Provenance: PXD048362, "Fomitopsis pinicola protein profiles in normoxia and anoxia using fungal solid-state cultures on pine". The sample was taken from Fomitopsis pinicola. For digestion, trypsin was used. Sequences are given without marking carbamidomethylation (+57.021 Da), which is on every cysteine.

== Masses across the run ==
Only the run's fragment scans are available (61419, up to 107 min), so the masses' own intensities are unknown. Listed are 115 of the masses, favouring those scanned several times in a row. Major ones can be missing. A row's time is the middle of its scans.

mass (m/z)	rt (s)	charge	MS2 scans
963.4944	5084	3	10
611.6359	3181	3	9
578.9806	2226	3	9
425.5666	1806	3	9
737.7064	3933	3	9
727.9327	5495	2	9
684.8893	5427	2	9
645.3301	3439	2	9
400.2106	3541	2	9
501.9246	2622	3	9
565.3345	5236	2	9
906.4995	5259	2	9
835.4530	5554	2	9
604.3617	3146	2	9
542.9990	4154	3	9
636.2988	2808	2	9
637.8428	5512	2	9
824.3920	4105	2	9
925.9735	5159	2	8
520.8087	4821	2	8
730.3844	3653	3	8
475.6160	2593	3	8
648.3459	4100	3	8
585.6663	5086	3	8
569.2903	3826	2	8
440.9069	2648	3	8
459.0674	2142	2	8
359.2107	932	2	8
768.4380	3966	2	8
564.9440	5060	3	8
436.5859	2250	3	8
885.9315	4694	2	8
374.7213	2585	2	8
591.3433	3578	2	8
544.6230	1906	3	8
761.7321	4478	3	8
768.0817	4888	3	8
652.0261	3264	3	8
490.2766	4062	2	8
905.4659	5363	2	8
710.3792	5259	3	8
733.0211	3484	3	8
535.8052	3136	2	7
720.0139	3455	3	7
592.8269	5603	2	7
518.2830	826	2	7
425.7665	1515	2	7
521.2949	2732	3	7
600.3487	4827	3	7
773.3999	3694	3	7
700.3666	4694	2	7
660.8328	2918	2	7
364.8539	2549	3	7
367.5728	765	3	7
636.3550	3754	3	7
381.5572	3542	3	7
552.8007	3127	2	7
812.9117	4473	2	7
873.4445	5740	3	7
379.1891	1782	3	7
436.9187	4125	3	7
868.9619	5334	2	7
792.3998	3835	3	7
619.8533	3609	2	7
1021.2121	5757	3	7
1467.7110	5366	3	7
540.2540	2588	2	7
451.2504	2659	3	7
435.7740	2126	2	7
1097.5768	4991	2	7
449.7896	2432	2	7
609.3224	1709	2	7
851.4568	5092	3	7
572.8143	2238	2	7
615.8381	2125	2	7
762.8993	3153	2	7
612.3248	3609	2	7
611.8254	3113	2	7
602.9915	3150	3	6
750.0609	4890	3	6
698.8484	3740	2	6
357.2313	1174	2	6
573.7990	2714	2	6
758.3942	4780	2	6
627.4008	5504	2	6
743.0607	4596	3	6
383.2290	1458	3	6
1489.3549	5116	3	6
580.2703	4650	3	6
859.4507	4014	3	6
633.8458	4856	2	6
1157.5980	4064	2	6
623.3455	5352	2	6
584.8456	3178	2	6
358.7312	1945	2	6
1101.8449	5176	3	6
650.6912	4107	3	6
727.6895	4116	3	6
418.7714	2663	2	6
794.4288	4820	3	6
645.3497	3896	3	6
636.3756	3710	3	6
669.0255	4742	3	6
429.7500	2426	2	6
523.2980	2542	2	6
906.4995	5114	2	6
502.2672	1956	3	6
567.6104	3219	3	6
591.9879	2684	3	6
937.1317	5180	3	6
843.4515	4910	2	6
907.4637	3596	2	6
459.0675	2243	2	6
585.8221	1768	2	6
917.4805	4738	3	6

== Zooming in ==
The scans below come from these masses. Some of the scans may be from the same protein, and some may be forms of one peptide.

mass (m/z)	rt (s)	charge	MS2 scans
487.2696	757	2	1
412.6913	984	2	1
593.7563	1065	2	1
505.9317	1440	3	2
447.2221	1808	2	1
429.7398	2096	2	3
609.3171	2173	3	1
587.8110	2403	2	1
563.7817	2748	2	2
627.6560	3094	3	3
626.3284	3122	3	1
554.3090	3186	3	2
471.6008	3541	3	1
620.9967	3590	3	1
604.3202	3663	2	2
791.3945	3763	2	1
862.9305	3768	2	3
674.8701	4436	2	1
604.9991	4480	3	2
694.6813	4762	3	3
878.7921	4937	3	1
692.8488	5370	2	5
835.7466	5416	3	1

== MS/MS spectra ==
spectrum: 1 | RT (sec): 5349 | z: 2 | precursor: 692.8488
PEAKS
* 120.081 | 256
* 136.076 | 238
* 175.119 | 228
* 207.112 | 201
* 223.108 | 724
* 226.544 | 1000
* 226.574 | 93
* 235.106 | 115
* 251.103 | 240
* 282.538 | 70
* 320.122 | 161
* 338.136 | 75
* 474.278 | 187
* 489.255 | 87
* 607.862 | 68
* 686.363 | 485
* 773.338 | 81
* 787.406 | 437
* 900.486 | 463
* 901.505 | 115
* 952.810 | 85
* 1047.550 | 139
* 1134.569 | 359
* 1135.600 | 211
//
Peak labels:
175.119  y1 +R
474.278  y3 +LW
686.363  y5 +PD
787.406  y6 +T
900.486  y7 +L
1047.550  y8 +F
251.103  b2 +SY
338.136  b3 +S
320.122  b3-H2O
223.108  a2
207.112  int(SF-CO)
235.106  int(SF)
120.081  Imm-F
136.076  Imm-Y
Candidates:
  SYSFLTPDLWR | 0.99

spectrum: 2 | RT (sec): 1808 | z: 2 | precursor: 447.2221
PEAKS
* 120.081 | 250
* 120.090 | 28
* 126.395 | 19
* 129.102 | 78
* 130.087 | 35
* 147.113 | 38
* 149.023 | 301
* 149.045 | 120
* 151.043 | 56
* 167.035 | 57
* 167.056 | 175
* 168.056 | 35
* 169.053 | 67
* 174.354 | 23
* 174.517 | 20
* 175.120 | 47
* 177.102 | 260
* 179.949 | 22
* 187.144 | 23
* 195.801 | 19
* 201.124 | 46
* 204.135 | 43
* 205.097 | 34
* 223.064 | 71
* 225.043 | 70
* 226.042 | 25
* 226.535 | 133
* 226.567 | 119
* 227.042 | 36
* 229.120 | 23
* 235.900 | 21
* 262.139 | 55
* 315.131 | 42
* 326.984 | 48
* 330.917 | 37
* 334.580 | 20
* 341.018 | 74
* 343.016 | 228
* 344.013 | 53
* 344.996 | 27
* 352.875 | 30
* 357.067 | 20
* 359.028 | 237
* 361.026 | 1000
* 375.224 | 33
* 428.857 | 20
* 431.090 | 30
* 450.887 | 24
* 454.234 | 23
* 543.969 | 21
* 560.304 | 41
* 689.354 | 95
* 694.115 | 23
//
Peak labels:
147.113  y1 +K
262.139  y2 +D
375.224  y3 +L
560.304  y5 +NA
689.354  y6 +E
205.097  b2 +GF
129.102  y1-H2O
130.087  y1-NH3
177.102  a2
120.081  Imm-F
Candidates:
  GFENALDK | 0.99

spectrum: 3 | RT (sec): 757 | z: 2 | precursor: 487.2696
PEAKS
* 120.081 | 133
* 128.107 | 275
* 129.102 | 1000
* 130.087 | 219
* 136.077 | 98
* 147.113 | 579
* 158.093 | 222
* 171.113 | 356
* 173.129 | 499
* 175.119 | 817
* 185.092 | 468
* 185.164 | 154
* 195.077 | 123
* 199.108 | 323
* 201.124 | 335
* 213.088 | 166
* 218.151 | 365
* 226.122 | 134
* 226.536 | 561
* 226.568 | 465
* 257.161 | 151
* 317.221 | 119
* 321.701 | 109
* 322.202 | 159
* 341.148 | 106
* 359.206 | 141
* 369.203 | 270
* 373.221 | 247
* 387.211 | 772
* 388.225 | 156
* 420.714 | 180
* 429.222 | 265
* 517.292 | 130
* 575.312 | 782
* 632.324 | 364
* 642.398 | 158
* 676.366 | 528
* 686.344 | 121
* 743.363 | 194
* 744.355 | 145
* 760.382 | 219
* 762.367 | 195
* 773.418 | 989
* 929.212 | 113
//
Peak labels:
175.119  y1 +R
373.221  y3 +PT
575.312  y5 +TT
676.366  y6 +T
773.418  y7 +P
387.211  y7²⁺
201.124  b2 +VT
158.093  y1-NH3
429.222  y8-NH3²⁺
173.129  a2
Candidates:
  VTPTTTPTR | 0.98
Apparently also in the isolation window: DPQDAEVAK/2 at m/z 486.74, with y1 147.113, b2 213.088, y2 218.151, y3 317.221, b3 341.148, y6 632.324, y7 760.382

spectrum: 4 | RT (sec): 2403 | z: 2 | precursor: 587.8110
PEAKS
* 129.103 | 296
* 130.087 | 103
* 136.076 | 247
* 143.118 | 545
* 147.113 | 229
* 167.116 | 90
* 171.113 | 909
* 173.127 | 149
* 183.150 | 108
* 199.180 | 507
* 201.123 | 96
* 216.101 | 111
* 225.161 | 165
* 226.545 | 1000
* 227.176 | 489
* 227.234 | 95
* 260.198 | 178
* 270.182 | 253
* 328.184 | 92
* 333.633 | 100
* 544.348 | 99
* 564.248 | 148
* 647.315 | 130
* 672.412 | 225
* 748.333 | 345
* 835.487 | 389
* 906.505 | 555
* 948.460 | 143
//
Peak labels:
147.113  y1 +K
564.248  y5
748.333  y7 +PS
948.460  y9 +LS
227.176  b2 +LL
129.103  y1-H2O
130.087  y1-NH3
199.180  a2
Candidates:
  LLLSPSADACK | 0.90

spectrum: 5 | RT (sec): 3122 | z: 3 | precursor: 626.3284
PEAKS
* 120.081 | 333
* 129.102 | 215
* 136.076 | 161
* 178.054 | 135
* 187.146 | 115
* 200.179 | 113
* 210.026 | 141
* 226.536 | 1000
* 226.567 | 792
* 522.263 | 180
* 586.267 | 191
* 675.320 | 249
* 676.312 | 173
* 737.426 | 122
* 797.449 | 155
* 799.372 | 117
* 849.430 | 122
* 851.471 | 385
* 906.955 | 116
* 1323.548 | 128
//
Peak labels:
586.267  y4
799.372  y6 +NV
737.426  b7
851.471  b8 +N
522.263  y4-CH4SO
136.076  Imm-Y
Candidates:
  RLPIEGANLNNVYTM[Oxidation]R | 0.90

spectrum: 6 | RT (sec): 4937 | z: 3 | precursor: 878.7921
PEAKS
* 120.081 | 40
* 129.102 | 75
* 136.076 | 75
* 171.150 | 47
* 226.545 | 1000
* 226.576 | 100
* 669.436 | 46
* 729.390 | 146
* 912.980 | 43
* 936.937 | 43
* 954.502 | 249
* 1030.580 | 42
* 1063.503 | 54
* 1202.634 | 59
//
Peak labels:
729.390  y7
954.502  y9 +PQ
1030.580  b10
1202.634  b12 +GD
136.076  Imm-Y
Candidates:
  VKGLEGVYAIGDIAMYPQPGTGELR | 0.60
  none of these | 0.40

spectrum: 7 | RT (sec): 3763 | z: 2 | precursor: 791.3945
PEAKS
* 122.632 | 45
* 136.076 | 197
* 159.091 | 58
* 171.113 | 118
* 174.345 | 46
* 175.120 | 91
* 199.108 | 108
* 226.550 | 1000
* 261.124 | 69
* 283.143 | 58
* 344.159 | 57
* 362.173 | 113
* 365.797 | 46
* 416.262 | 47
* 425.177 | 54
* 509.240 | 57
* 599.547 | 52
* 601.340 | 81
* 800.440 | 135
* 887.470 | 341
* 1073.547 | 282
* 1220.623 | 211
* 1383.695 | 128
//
Peak labels:
175.120  y1 +R
416.262  y3 +QL
601.340  y5 +GQ
800.440  y7 +AQ
887.470  y8 +S
1073.547  y9 +W
1220.623  y10 +F
1383.695  y11 +Y
199.108  b2 +TP
362.173  b3 +Y
509.240  b4 +F
344.159  b3-H2O
171.113  a2
261.124  int(PY)
136.076  Imm-Y
159.091  Imm-W
Candidates:
  TPYFWSAQGQQLR | 0.99

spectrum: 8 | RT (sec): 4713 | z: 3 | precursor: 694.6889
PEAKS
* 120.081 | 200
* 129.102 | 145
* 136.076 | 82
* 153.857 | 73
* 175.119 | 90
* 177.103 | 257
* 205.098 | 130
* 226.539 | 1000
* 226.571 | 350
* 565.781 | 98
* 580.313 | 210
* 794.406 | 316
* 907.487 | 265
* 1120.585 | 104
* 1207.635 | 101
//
Peak labels:
175.119  y1 +R
580.313  y4 +EYL
794.406  y6 +VD
907.487  y7 +L
1120.585  y10 +GGV
1207.635  y11 +S
205.098  b2 +GF
177.103  a2
120.081  Imm-F
136.076  Imm-Y
Candidates:
  GFENALDKSGGVLVDEYLR | 0.90

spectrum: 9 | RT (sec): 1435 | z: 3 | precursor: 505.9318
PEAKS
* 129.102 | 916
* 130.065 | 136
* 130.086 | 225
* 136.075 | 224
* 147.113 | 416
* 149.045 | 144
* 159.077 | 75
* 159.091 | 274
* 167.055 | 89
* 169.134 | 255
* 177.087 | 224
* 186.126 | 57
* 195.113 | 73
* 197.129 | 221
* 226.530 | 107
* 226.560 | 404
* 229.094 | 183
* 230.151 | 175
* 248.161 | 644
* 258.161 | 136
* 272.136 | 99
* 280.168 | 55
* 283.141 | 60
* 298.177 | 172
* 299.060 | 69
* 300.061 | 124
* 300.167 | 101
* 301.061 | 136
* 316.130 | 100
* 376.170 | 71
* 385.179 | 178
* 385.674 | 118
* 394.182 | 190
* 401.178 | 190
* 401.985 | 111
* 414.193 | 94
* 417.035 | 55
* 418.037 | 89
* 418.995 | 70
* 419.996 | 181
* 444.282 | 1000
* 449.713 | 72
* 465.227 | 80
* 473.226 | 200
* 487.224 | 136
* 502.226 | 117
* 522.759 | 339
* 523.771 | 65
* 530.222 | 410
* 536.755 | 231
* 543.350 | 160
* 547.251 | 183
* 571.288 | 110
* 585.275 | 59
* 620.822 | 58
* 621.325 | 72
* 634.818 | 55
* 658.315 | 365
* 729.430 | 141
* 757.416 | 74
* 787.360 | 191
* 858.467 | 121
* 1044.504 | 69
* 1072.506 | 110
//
Peak labels:
147.113  y1 +K
248.161  y2 +T
444.282  y4 +PV
543.350  y5 +V
729.430  y6 +W
858.467  y7 +E
272.136  b2 +RD
401.178  b3 +E
530.222  b4 +E
658.315  b5 +K
787.360  b6 +E
394.182  b6²⁺
487.224  b7²⁺ +W
1072.506  b8 +V
536.755  b8²⁺
634.818  b10²⁺ +PV
129.102  y1-H2O
130.086  y1-NH3
230.151  y2-H2O
385.179  b6-H2O²⁺
502.226  a4
1044.504  a8
169.134  int(VP-CO)
197.129  int(VP)
298.177  int(PVT)
316.130  int(EW)
159.091  Imm-W
Candidates:
  RDEEKEWVPVTK | 0.99

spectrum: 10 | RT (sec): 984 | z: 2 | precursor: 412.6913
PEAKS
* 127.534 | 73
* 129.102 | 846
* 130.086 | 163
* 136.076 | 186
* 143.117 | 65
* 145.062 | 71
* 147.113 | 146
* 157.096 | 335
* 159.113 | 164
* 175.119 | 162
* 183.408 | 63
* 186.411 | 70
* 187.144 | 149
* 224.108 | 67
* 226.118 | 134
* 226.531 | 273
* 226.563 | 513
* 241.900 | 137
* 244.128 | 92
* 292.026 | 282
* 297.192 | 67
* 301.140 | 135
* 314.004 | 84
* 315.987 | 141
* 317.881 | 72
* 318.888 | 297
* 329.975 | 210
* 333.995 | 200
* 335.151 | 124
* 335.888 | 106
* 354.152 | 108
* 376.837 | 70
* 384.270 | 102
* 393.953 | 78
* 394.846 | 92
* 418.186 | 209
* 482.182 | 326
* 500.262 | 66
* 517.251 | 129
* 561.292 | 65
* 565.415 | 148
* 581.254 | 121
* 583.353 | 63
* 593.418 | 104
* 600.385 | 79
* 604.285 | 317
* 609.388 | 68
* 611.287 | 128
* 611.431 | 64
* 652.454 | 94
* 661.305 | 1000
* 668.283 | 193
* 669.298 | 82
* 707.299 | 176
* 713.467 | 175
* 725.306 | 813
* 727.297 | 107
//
Peak labels:
175.119  y1 +R
335.151  y2 +C
482.182  y3 +M[Oxidation]
581.254  y4 +V
668.283  y5 +S
725.306  y6 +G
157.096  b2 +VG
244.128  b3 +S
418.186  y3-CH4SO
517.251  y4-CH4SO
604.285  y5-CH4SO
661.305  y6-CH4SO
707.299  y6-H2O
354.152  y6-H2O²⁺
226.118  b3-H2O
129.102  a2
Candidates:
  VGSVM[Oxidation]CR | 0.99

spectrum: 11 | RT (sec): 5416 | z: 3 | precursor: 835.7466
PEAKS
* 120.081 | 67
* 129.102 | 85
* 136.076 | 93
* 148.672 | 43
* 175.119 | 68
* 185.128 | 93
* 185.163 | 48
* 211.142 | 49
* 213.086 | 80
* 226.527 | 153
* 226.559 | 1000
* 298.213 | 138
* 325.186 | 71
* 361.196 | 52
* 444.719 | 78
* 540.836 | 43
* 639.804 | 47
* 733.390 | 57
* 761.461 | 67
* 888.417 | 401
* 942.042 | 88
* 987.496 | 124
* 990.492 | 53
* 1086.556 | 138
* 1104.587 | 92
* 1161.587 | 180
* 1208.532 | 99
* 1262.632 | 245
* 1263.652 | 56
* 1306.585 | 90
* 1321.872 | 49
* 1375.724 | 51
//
Peak labels:
175.119  y1 +R
361.196  y2 +W
888.417  y7
444.719  y7²⁺
987.496  y8 +V
1086.556  y9 +V
1306.585  b12
120.081  Imm-F
136.076  Imm-Y
Candidates:
  YFGGHSDLLCGVLVVPTEAEWR | 0.90

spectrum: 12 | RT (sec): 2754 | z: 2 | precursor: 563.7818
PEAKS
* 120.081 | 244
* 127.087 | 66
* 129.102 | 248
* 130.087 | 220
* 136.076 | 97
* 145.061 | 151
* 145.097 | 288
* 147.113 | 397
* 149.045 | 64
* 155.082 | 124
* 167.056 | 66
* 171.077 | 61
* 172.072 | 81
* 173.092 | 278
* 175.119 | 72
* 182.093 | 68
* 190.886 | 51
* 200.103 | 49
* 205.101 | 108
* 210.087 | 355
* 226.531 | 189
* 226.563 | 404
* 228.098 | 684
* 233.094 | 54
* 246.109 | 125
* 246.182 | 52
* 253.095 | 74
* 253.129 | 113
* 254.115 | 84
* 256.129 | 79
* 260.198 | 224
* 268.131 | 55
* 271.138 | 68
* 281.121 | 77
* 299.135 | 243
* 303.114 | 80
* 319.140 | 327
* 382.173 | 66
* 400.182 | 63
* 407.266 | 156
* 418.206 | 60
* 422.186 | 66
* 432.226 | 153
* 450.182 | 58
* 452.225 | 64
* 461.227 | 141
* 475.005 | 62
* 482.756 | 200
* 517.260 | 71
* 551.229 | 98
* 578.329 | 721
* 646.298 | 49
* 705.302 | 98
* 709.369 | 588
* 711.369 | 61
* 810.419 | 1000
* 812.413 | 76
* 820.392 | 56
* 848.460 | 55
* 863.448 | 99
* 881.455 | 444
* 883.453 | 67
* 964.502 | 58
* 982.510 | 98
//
Peak labels:
147.113  y1 +K
260.198  y2 +L
407.266  y3 +F
578.329  y5 +GN
709.369  y6 +M
810.419  y7 +T
881.455  y8 +A
982.510  y9 +T
145.061  b2 +GS
246.109  b3 +T
129.102  y1-H2O
130.087  y1-NH3
863.448  y8-H2O
432.226  y8-H2O²⁺
964.502  y9-H2O
482.756  y9-H2O²⁺
228.098  b3-H2O
299.135  b4-H2O
400.182  b5-H2O
145.097  int(TA-CO)
155.082  int(TA-H2O)
172.072  int(GN)
173.092  int(TA)
205.101  int(TM-CO)
233.094  int(TM)
303.114  int(MGN)
319.140  int(GNF)
450.182  int(MGNF)
120.081  Imm-F
Candidates:
  GSTATMGNFLK | 0.99

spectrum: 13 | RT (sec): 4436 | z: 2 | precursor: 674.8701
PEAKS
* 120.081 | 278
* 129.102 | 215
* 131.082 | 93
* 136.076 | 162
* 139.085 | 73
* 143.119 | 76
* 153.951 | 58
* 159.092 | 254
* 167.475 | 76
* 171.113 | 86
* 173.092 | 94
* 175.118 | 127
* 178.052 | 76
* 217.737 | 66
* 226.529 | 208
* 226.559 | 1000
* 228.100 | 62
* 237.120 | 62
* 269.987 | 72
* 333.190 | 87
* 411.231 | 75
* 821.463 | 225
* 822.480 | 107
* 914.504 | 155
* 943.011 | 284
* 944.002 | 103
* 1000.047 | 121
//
Peak labels: none made
Candidates: unknown

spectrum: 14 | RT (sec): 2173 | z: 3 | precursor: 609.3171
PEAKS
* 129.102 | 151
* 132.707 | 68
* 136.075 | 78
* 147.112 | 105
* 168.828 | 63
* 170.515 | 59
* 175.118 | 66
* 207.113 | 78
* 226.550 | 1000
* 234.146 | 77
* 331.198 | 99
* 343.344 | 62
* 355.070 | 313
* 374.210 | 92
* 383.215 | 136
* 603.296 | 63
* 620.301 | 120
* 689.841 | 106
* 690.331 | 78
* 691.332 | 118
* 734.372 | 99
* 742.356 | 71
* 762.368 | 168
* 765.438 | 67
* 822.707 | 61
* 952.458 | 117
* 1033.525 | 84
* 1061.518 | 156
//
Peak labels:
147.112  y1 +K
234.146  y2 +S
331.198  y3 +P
765.438  y7
383.215  y7²⁺
620.301  b5
691.332  b6 +A
762.368  b7 +A
1061.518  b10 +LGE
129.102  y1-H2O
374.210  y7-H2O²⁺
689.841  b13-H2O²⁺
690.331  b13-NH3²⁺
734.372  a7
1033.525  a10
136.075  Imm-Y
Candidates:
  RGYWGAALGEPHTVPSK | 0.90

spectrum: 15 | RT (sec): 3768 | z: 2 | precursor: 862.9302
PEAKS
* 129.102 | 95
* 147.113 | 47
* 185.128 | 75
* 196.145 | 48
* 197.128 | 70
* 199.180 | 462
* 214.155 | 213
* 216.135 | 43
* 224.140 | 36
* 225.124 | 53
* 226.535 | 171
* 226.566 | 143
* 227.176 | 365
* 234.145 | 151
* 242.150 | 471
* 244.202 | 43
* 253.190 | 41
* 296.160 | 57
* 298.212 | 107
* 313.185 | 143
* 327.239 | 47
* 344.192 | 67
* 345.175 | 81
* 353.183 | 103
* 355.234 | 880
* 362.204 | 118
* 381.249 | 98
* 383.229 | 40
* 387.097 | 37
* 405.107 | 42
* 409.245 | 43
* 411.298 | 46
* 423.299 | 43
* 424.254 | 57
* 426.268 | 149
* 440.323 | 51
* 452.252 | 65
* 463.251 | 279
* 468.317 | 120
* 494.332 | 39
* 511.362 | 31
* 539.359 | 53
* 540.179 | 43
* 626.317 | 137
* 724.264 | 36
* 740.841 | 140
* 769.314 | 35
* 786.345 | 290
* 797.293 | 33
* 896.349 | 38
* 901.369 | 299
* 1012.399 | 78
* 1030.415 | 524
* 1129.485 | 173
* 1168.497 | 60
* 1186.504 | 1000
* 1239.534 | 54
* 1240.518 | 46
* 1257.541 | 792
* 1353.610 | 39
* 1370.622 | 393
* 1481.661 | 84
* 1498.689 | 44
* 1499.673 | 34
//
Peak labels:
147.113  y1 +K
234.145  y2 +S
362.204  y3 +Q
463.251  y4 +T
626.317  y5 +Y
786.345  y6 +C
901.369  y7 +D
1030.415  y8 +E
1129.485  y9 +V
1186.504  y10 +G
1257.541  y11 +A
1370.622  y12 +L
1498.689  y13 +Q
227.176  b2 +LL
355.234  b3 +Q
468.317  b4 +L
539.359  b5 +A
129.102  y1-H2O
216.135  y2-H2O
344.192  y3-H2O
345.175  y3-NH3
769.314  y6-NH3
1012.399  y8-H2O
1168.497  y10-H2O
1239.534  y11-H2O
1240.518  y11-NH3
1353.610  y12-NH3
1481.661  y13-NH3
740.841  y13-H2O²⁺
199.180  a2
327.239  a3
440.323  a4
511.362  a5
185.128  int(LA)
214.155  int(LQ-CO)
242.150  int(LQ)
313.185  int(QLA)
387.097  int(EDC-H2O)
405.107  int(EDC)
426.268  int(LQLA)
540.179  int(DCYT)
Candidates:
  LLQLAGVEDCYTQSK | 0.99

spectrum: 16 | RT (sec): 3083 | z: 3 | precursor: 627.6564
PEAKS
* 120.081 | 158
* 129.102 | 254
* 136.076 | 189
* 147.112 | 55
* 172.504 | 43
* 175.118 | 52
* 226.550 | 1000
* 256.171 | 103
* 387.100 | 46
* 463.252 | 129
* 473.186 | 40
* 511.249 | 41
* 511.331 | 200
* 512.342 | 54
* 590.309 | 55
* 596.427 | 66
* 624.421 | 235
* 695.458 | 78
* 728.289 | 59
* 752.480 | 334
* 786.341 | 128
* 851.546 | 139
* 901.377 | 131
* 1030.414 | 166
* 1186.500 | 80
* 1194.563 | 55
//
Relative to scan 15, this peptide measures about 156.10 Da heavier. Shared peaks include that scan's y1, y4, y6, y7, y8 and y10. Moved by the same mass: that scan's b3 to 511.331 (b4 here), b4 to 624.421 (b5 here), b5 to 695.458 (b6 here).
Peak labels:
147.112  y1 +K
463.252  y4 +TQS
786.341  y6 +CY
901.377  y7 +D
1030.414  y8 +E
1186.500  y10 +GV
511.331  b4
256.171  b4²⁺
624.421  b5 +L
695.458  b6 +A
752.480  b7 +G
851.546  b8 +V
129.102  y1-H2O
596.427  a5
136.076  Imm-Y
Candidates:
  RLLQLAGVEDCYTQSK | 0.99

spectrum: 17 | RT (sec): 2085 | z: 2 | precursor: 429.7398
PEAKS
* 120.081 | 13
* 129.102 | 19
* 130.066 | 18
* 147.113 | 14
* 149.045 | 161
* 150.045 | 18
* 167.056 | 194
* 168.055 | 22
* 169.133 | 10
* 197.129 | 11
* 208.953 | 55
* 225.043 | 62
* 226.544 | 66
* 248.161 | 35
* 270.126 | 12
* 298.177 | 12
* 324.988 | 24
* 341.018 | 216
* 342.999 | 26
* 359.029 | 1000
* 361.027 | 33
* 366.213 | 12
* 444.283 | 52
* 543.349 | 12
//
Compared with scan 9, this peptide measures about 657.31 Da lighter. Recurring here: that scan's y1, y2, y4 and y5.
Peak labels:
147.113  y1 +K
248.161  y2 +T
444.283  y4 +PV
543.349  y5 +V
129.102  y1-H2O
Candidates:
  EWVPVTK | 0.90

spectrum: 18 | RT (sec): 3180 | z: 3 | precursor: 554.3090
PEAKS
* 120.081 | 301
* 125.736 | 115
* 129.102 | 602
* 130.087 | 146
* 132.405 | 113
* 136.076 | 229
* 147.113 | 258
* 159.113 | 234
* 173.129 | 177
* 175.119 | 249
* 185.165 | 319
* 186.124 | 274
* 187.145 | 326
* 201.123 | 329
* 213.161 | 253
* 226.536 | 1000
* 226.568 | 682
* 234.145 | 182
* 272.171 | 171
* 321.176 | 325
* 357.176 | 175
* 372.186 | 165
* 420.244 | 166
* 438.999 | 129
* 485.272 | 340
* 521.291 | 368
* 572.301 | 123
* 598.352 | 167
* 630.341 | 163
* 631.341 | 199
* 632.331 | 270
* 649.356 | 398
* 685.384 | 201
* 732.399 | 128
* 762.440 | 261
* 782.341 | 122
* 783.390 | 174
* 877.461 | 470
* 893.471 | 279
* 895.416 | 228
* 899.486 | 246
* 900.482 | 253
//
Peak labels:
147.113  y1 +K
234.145  y2 +S
321.176  y3 +S
420.244  y4 +V
521.291  y5 +T
649.356  y6 +Q
762.440  y7 +I
877.461  y8 +D
372.186  b4
485.272  b5 +I
598.352  b6 +L
685.384  b7 +S
899.486  b9 +VD
129.102  y1-H2O
130.087  y1-NH3
631.341  y6-H2O
632.331  y6-NH3
357.176  int(DIQ)
900.482  b9 isotope
Candidates:
  AGKDILSVDIQTVSSK | 0.99

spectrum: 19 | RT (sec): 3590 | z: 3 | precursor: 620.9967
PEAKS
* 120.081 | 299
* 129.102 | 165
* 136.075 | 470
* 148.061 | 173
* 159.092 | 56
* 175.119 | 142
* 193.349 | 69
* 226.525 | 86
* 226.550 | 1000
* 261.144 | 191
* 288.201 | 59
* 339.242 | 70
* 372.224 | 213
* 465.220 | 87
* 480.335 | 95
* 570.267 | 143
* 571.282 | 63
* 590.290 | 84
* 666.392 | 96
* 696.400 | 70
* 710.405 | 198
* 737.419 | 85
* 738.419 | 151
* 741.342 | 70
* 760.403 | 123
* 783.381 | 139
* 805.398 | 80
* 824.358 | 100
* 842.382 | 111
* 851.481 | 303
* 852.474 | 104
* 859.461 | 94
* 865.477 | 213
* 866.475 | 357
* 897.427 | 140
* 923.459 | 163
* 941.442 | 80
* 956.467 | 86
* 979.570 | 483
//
Against scan 5, the neutral mass is about 16.00 Da lighter. Shared peaks include that scan's b7 and b8. Shifted by that mass: that scan's y4 to 570.267, y6 to 783.381.
Peak labels:
175.119  y1 +R
570.267  y4 +YTM
783.381  y6 +NV
897.427  y7 +N
480.335  b4
666.392  b6 +EG
737.419  b7 +A
851.481  b8 +N
136.075  Imm-Y
Candidates:
  RLPIEGANLNNVYTMR | 0.99
Apparently also in the isolation window: AAHNAFETVYGLAM[Oxidation]PGAK/3 at m/z 621.97, with y4 372.224, b5 465.220, y8 760.403, b8 842.382, y9 923.459, b9 941.442

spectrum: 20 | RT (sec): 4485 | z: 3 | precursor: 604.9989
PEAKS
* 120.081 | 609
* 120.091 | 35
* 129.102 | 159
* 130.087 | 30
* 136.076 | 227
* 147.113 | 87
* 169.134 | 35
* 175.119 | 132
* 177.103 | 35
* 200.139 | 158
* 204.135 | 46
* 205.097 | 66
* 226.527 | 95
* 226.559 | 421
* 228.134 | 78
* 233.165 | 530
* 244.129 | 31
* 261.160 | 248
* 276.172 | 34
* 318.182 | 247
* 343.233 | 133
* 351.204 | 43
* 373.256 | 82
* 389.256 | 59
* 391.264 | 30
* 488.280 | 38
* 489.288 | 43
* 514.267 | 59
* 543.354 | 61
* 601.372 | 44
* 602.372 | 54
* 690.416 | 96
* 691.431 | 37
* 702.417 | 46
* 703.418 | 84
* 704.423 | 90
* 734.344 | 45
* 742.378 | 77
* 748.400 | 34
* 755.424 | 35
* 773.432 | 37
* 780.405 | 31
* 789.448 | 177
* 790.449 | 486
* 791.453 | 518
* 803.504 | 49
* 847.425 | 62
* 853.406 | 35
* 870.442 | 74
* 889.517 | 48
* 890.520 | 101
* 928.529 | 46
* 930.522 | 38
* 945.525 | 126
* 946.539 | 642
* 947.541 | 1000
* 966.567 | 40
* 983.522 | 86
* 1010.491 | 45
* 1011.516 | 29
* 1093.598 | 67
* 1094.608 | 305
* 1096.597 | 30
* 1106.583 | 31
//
Peak labels:
147.113  y1 +K
343.233  y3 +PV
543.354  y5 +SL
690.416  y6 +F
803.504  y7 +L
966.567  y8 +Y
734.344  b6
847.425  b7 +I
1010.491  b8 +Y
129.102  y1-H2O
130.087  y1-NH3
120.081  Imm-F
136.076  Imm-Y
Candidates:
  IKSM[Oxidation]EEIYLFSLPVK | 0.99
Apparently also in the isolation window: NLLQEVYFGK/2 at m/z 605.83, with y2 204.135, b2 228.134, y3 351.204, y4 514.267, y6 742.378, y7 870.442, y8 983.522

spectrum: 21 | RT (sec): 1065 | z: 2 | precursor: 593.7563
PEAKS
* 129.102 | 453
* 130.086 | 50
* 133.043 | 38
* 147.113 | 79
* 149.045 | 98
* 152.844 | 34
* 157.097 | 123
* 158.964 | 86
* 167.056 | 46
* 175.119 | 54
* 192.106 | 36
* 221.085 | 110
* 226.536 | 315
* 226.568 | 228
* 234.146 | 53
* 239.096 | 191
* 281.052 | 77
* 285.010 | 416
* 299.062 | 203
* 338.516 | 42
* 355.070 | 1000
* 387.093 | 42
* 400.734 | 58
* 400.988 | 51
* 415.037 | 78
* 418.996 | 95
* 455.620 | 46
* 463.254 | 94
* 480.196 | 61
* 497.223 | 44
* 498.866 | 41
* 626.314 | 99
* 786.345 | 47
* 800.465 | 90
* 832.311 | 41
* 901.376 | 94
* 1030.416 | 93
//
Relative to scan 15, the neutral mass is about 538.35 Da lighter. Recurring here: that scan's y1, y2, y4, y5, y6, y7 and y8.
Peak labels:
147.113  y1 +K
234.146  y2 +S
463.254  y4 +TQ
626.314  y5 +Y
786.345  y6 +C
901.376  y7 +D
1030.416  y8 +E
157.097  b2 +GV
130.086  y1-NH3
129.102  a2
133.043  Imm-C(cam)
Candidates:
  GVEDCYTQSK | 0.99

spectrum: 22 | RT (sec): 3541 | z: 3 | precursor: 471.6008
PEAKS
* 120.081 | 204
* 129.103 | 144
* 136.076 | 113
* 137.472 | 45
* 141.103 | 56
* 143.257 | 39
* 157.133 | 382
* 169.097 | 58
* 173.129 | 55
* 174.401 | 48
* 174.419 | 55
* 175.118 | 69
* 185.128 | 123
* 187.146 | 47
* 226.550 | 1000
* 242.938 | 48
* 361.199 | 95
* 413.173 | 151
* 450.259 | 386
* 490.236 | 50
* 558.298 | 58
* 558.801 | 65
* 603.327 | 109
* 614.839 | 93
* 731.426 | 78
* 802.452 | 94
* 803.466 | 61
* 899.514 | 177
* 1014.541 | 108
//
Peak labels:
175.118  y1 +R
361.199  y2 +W
490.236  y3 +E
603.327  y4 +I
731.426  y5 +K
802.452  y6 +A
899.514  y7 +P
450.259  y7²⁺
1014.541  y8 +D
558.298  y9²⁺ +T
614.839  y10²⁺ +I
185.128  b2 +AL
157.133  a2
141.103  int(PA-CO)
169.097  int(PA)
558.801  y9²⁺ isotope
Candidates:
  ALITDPAKIEWR | 0.99

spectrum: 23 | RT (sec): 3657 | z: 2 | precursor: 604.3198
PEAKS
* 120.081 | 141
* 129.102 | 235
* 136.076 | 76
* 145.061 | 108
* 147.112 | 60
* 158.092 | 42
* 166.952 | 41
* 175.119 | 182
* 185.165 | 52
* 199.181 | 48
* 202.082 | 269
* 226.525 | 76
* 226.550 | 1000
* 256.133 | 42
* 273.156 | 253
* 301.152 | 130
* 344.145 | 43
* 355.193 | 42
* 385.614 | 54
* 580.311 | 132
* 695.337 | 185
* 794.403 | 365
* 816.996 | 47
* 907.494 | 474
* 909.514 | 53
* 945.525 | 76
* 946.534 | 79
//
Against scan 8, this peptide measures about 874.42 Da lighter. The peaks in common include scan 8's y1, y4, y6 and y7.
Peak labels:
175.119  y1 +R
580.311  y4 +EYL
695.337  y5 +D
794.403  y6 +V
907.494  y7 +L
145.061  b2 +SG
202.082  b3 +G
301.152  b4 +V
158.092  y1-NH3
273.156  a4
344.145  int(VDE)
136.076  Imm-Y
Candidates:
  SGGVLVDEYLR | 0.99

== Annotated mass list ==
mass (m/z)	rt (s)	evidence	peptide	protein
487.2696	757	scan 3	VTPTTTPTR	Autophagy protein 5 (S8G3X5)
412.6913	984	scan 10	VGSVM[Oxidation]CR	Small ribosomal subunit protein uS5 (S8FUW7)
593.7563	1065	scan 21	GVEDCYTQSK	Small ribosomal subunit protein uS5 (S8FUW7)
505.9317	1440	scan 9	RDEEKEWVPVTK	Small ribosomal subunit protein uS5 (S8FUW7)
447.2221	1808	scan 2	GFENALDK	Rieske domain-containing protein (S8ES04)
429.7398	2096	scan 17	EWVPVTK	Small ribosomal subunit protein uS5 (S8FUW7)
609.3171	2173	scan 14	RGYWGAALGEPHTVPSK	Small ribosomal subunit protein uS5 (S8FUW7)
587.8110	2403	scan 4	LLLSPSADACK	Autophagy protein 5 (S8G3X5)
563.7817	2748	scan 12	GSTATMGNFLK	Small ribosomal subunit protein uS5 (S8FUW7)
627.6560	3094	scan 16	RLLQLAGVEDCYTQSK	Small ribosomal subunit protein uS5 (S8FUW7)
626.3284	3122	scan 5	RLPIEGANLNNVYTM[Oxidation]R	Rieske domain-containing protein (S8ES04)
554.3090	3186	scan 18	AGKDILSVDIQTVSSK	Rieske domain-containing protein (S8ES04)
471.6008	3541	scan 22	ALITDPAKIEWR	Rieske domain-containing protein (S8ES04)
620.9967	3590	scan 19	RLPIEGANLNNVYTMR	Rieske domain-containing protein (S8ES04)
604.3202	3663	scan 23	SGGVLVDEYLR	Rieske domain-containing protein (S8ES04)
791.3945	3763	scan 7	TPYFWSAQGQQLR	Rieske domain-containing protein (S8ES04)
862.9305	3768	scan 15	LLQLAGVEDCYTQSK	Small ribosomal subunit protein uS5 (S8FUW7)
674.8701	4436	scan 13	not assigned	-
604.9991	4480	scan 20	IKSM[Oxidation]EEIYLFSLPVK	Small ribosomal subunit protein uS5 (S8FUW7)
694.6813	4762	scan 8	GFENALDKSGGVLVDEYLR	Rieske domain-containing protein (S8ES04)
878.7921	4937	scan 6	VKGLEGVYAIGDIAMYPQPGTGELR (uncertain)	Rieske domain-containing protein (S8ES04), if the peptide is right
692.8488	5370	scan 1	SYSFLTPDLWR	Small ribosomal subunit protein uS5 (S8FUW7)
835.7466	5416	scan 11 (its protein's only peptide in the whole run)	YFGGHSDLLCGVLVVPTEAEWR	Cystathionine gamma-synthase (A0A165S698) (rests on one peptide)

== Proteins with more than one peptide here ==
- Scans 1, 9, 10, 12, 14, 15, 16, 17, 20 and 21: 10 peptides of Small ribosomal subunit protein uS5 (FOMPIDRAFT_1021696, S8FUW7, Fomitopsis schrenkii). These scans cover residues 31-42, 52-66, 143-159, 164-170, 188-214 and 223-233 of its 258 residues.
- Scans 2, 5, 7, 8, 18, 19, 22 and 23: 7 peptides of Rieske domain-containing protein (FOMPIDRAFT_1110795, S8ES04, Fomitopsis schrenkii). These scans cover residues 176-187, 239-254, 387-405, 460-472 and 536-551 of its 556 residues. Scan 6 may belong here too.
- Scans 3 and 4: 2 peptides of Autophagy protein 5 (FOMPIDRAFT_1039826, S8G3X5, Fomitopsis schrenkii). These scans cover residues 148-158 and 209-217 of its 346 residues.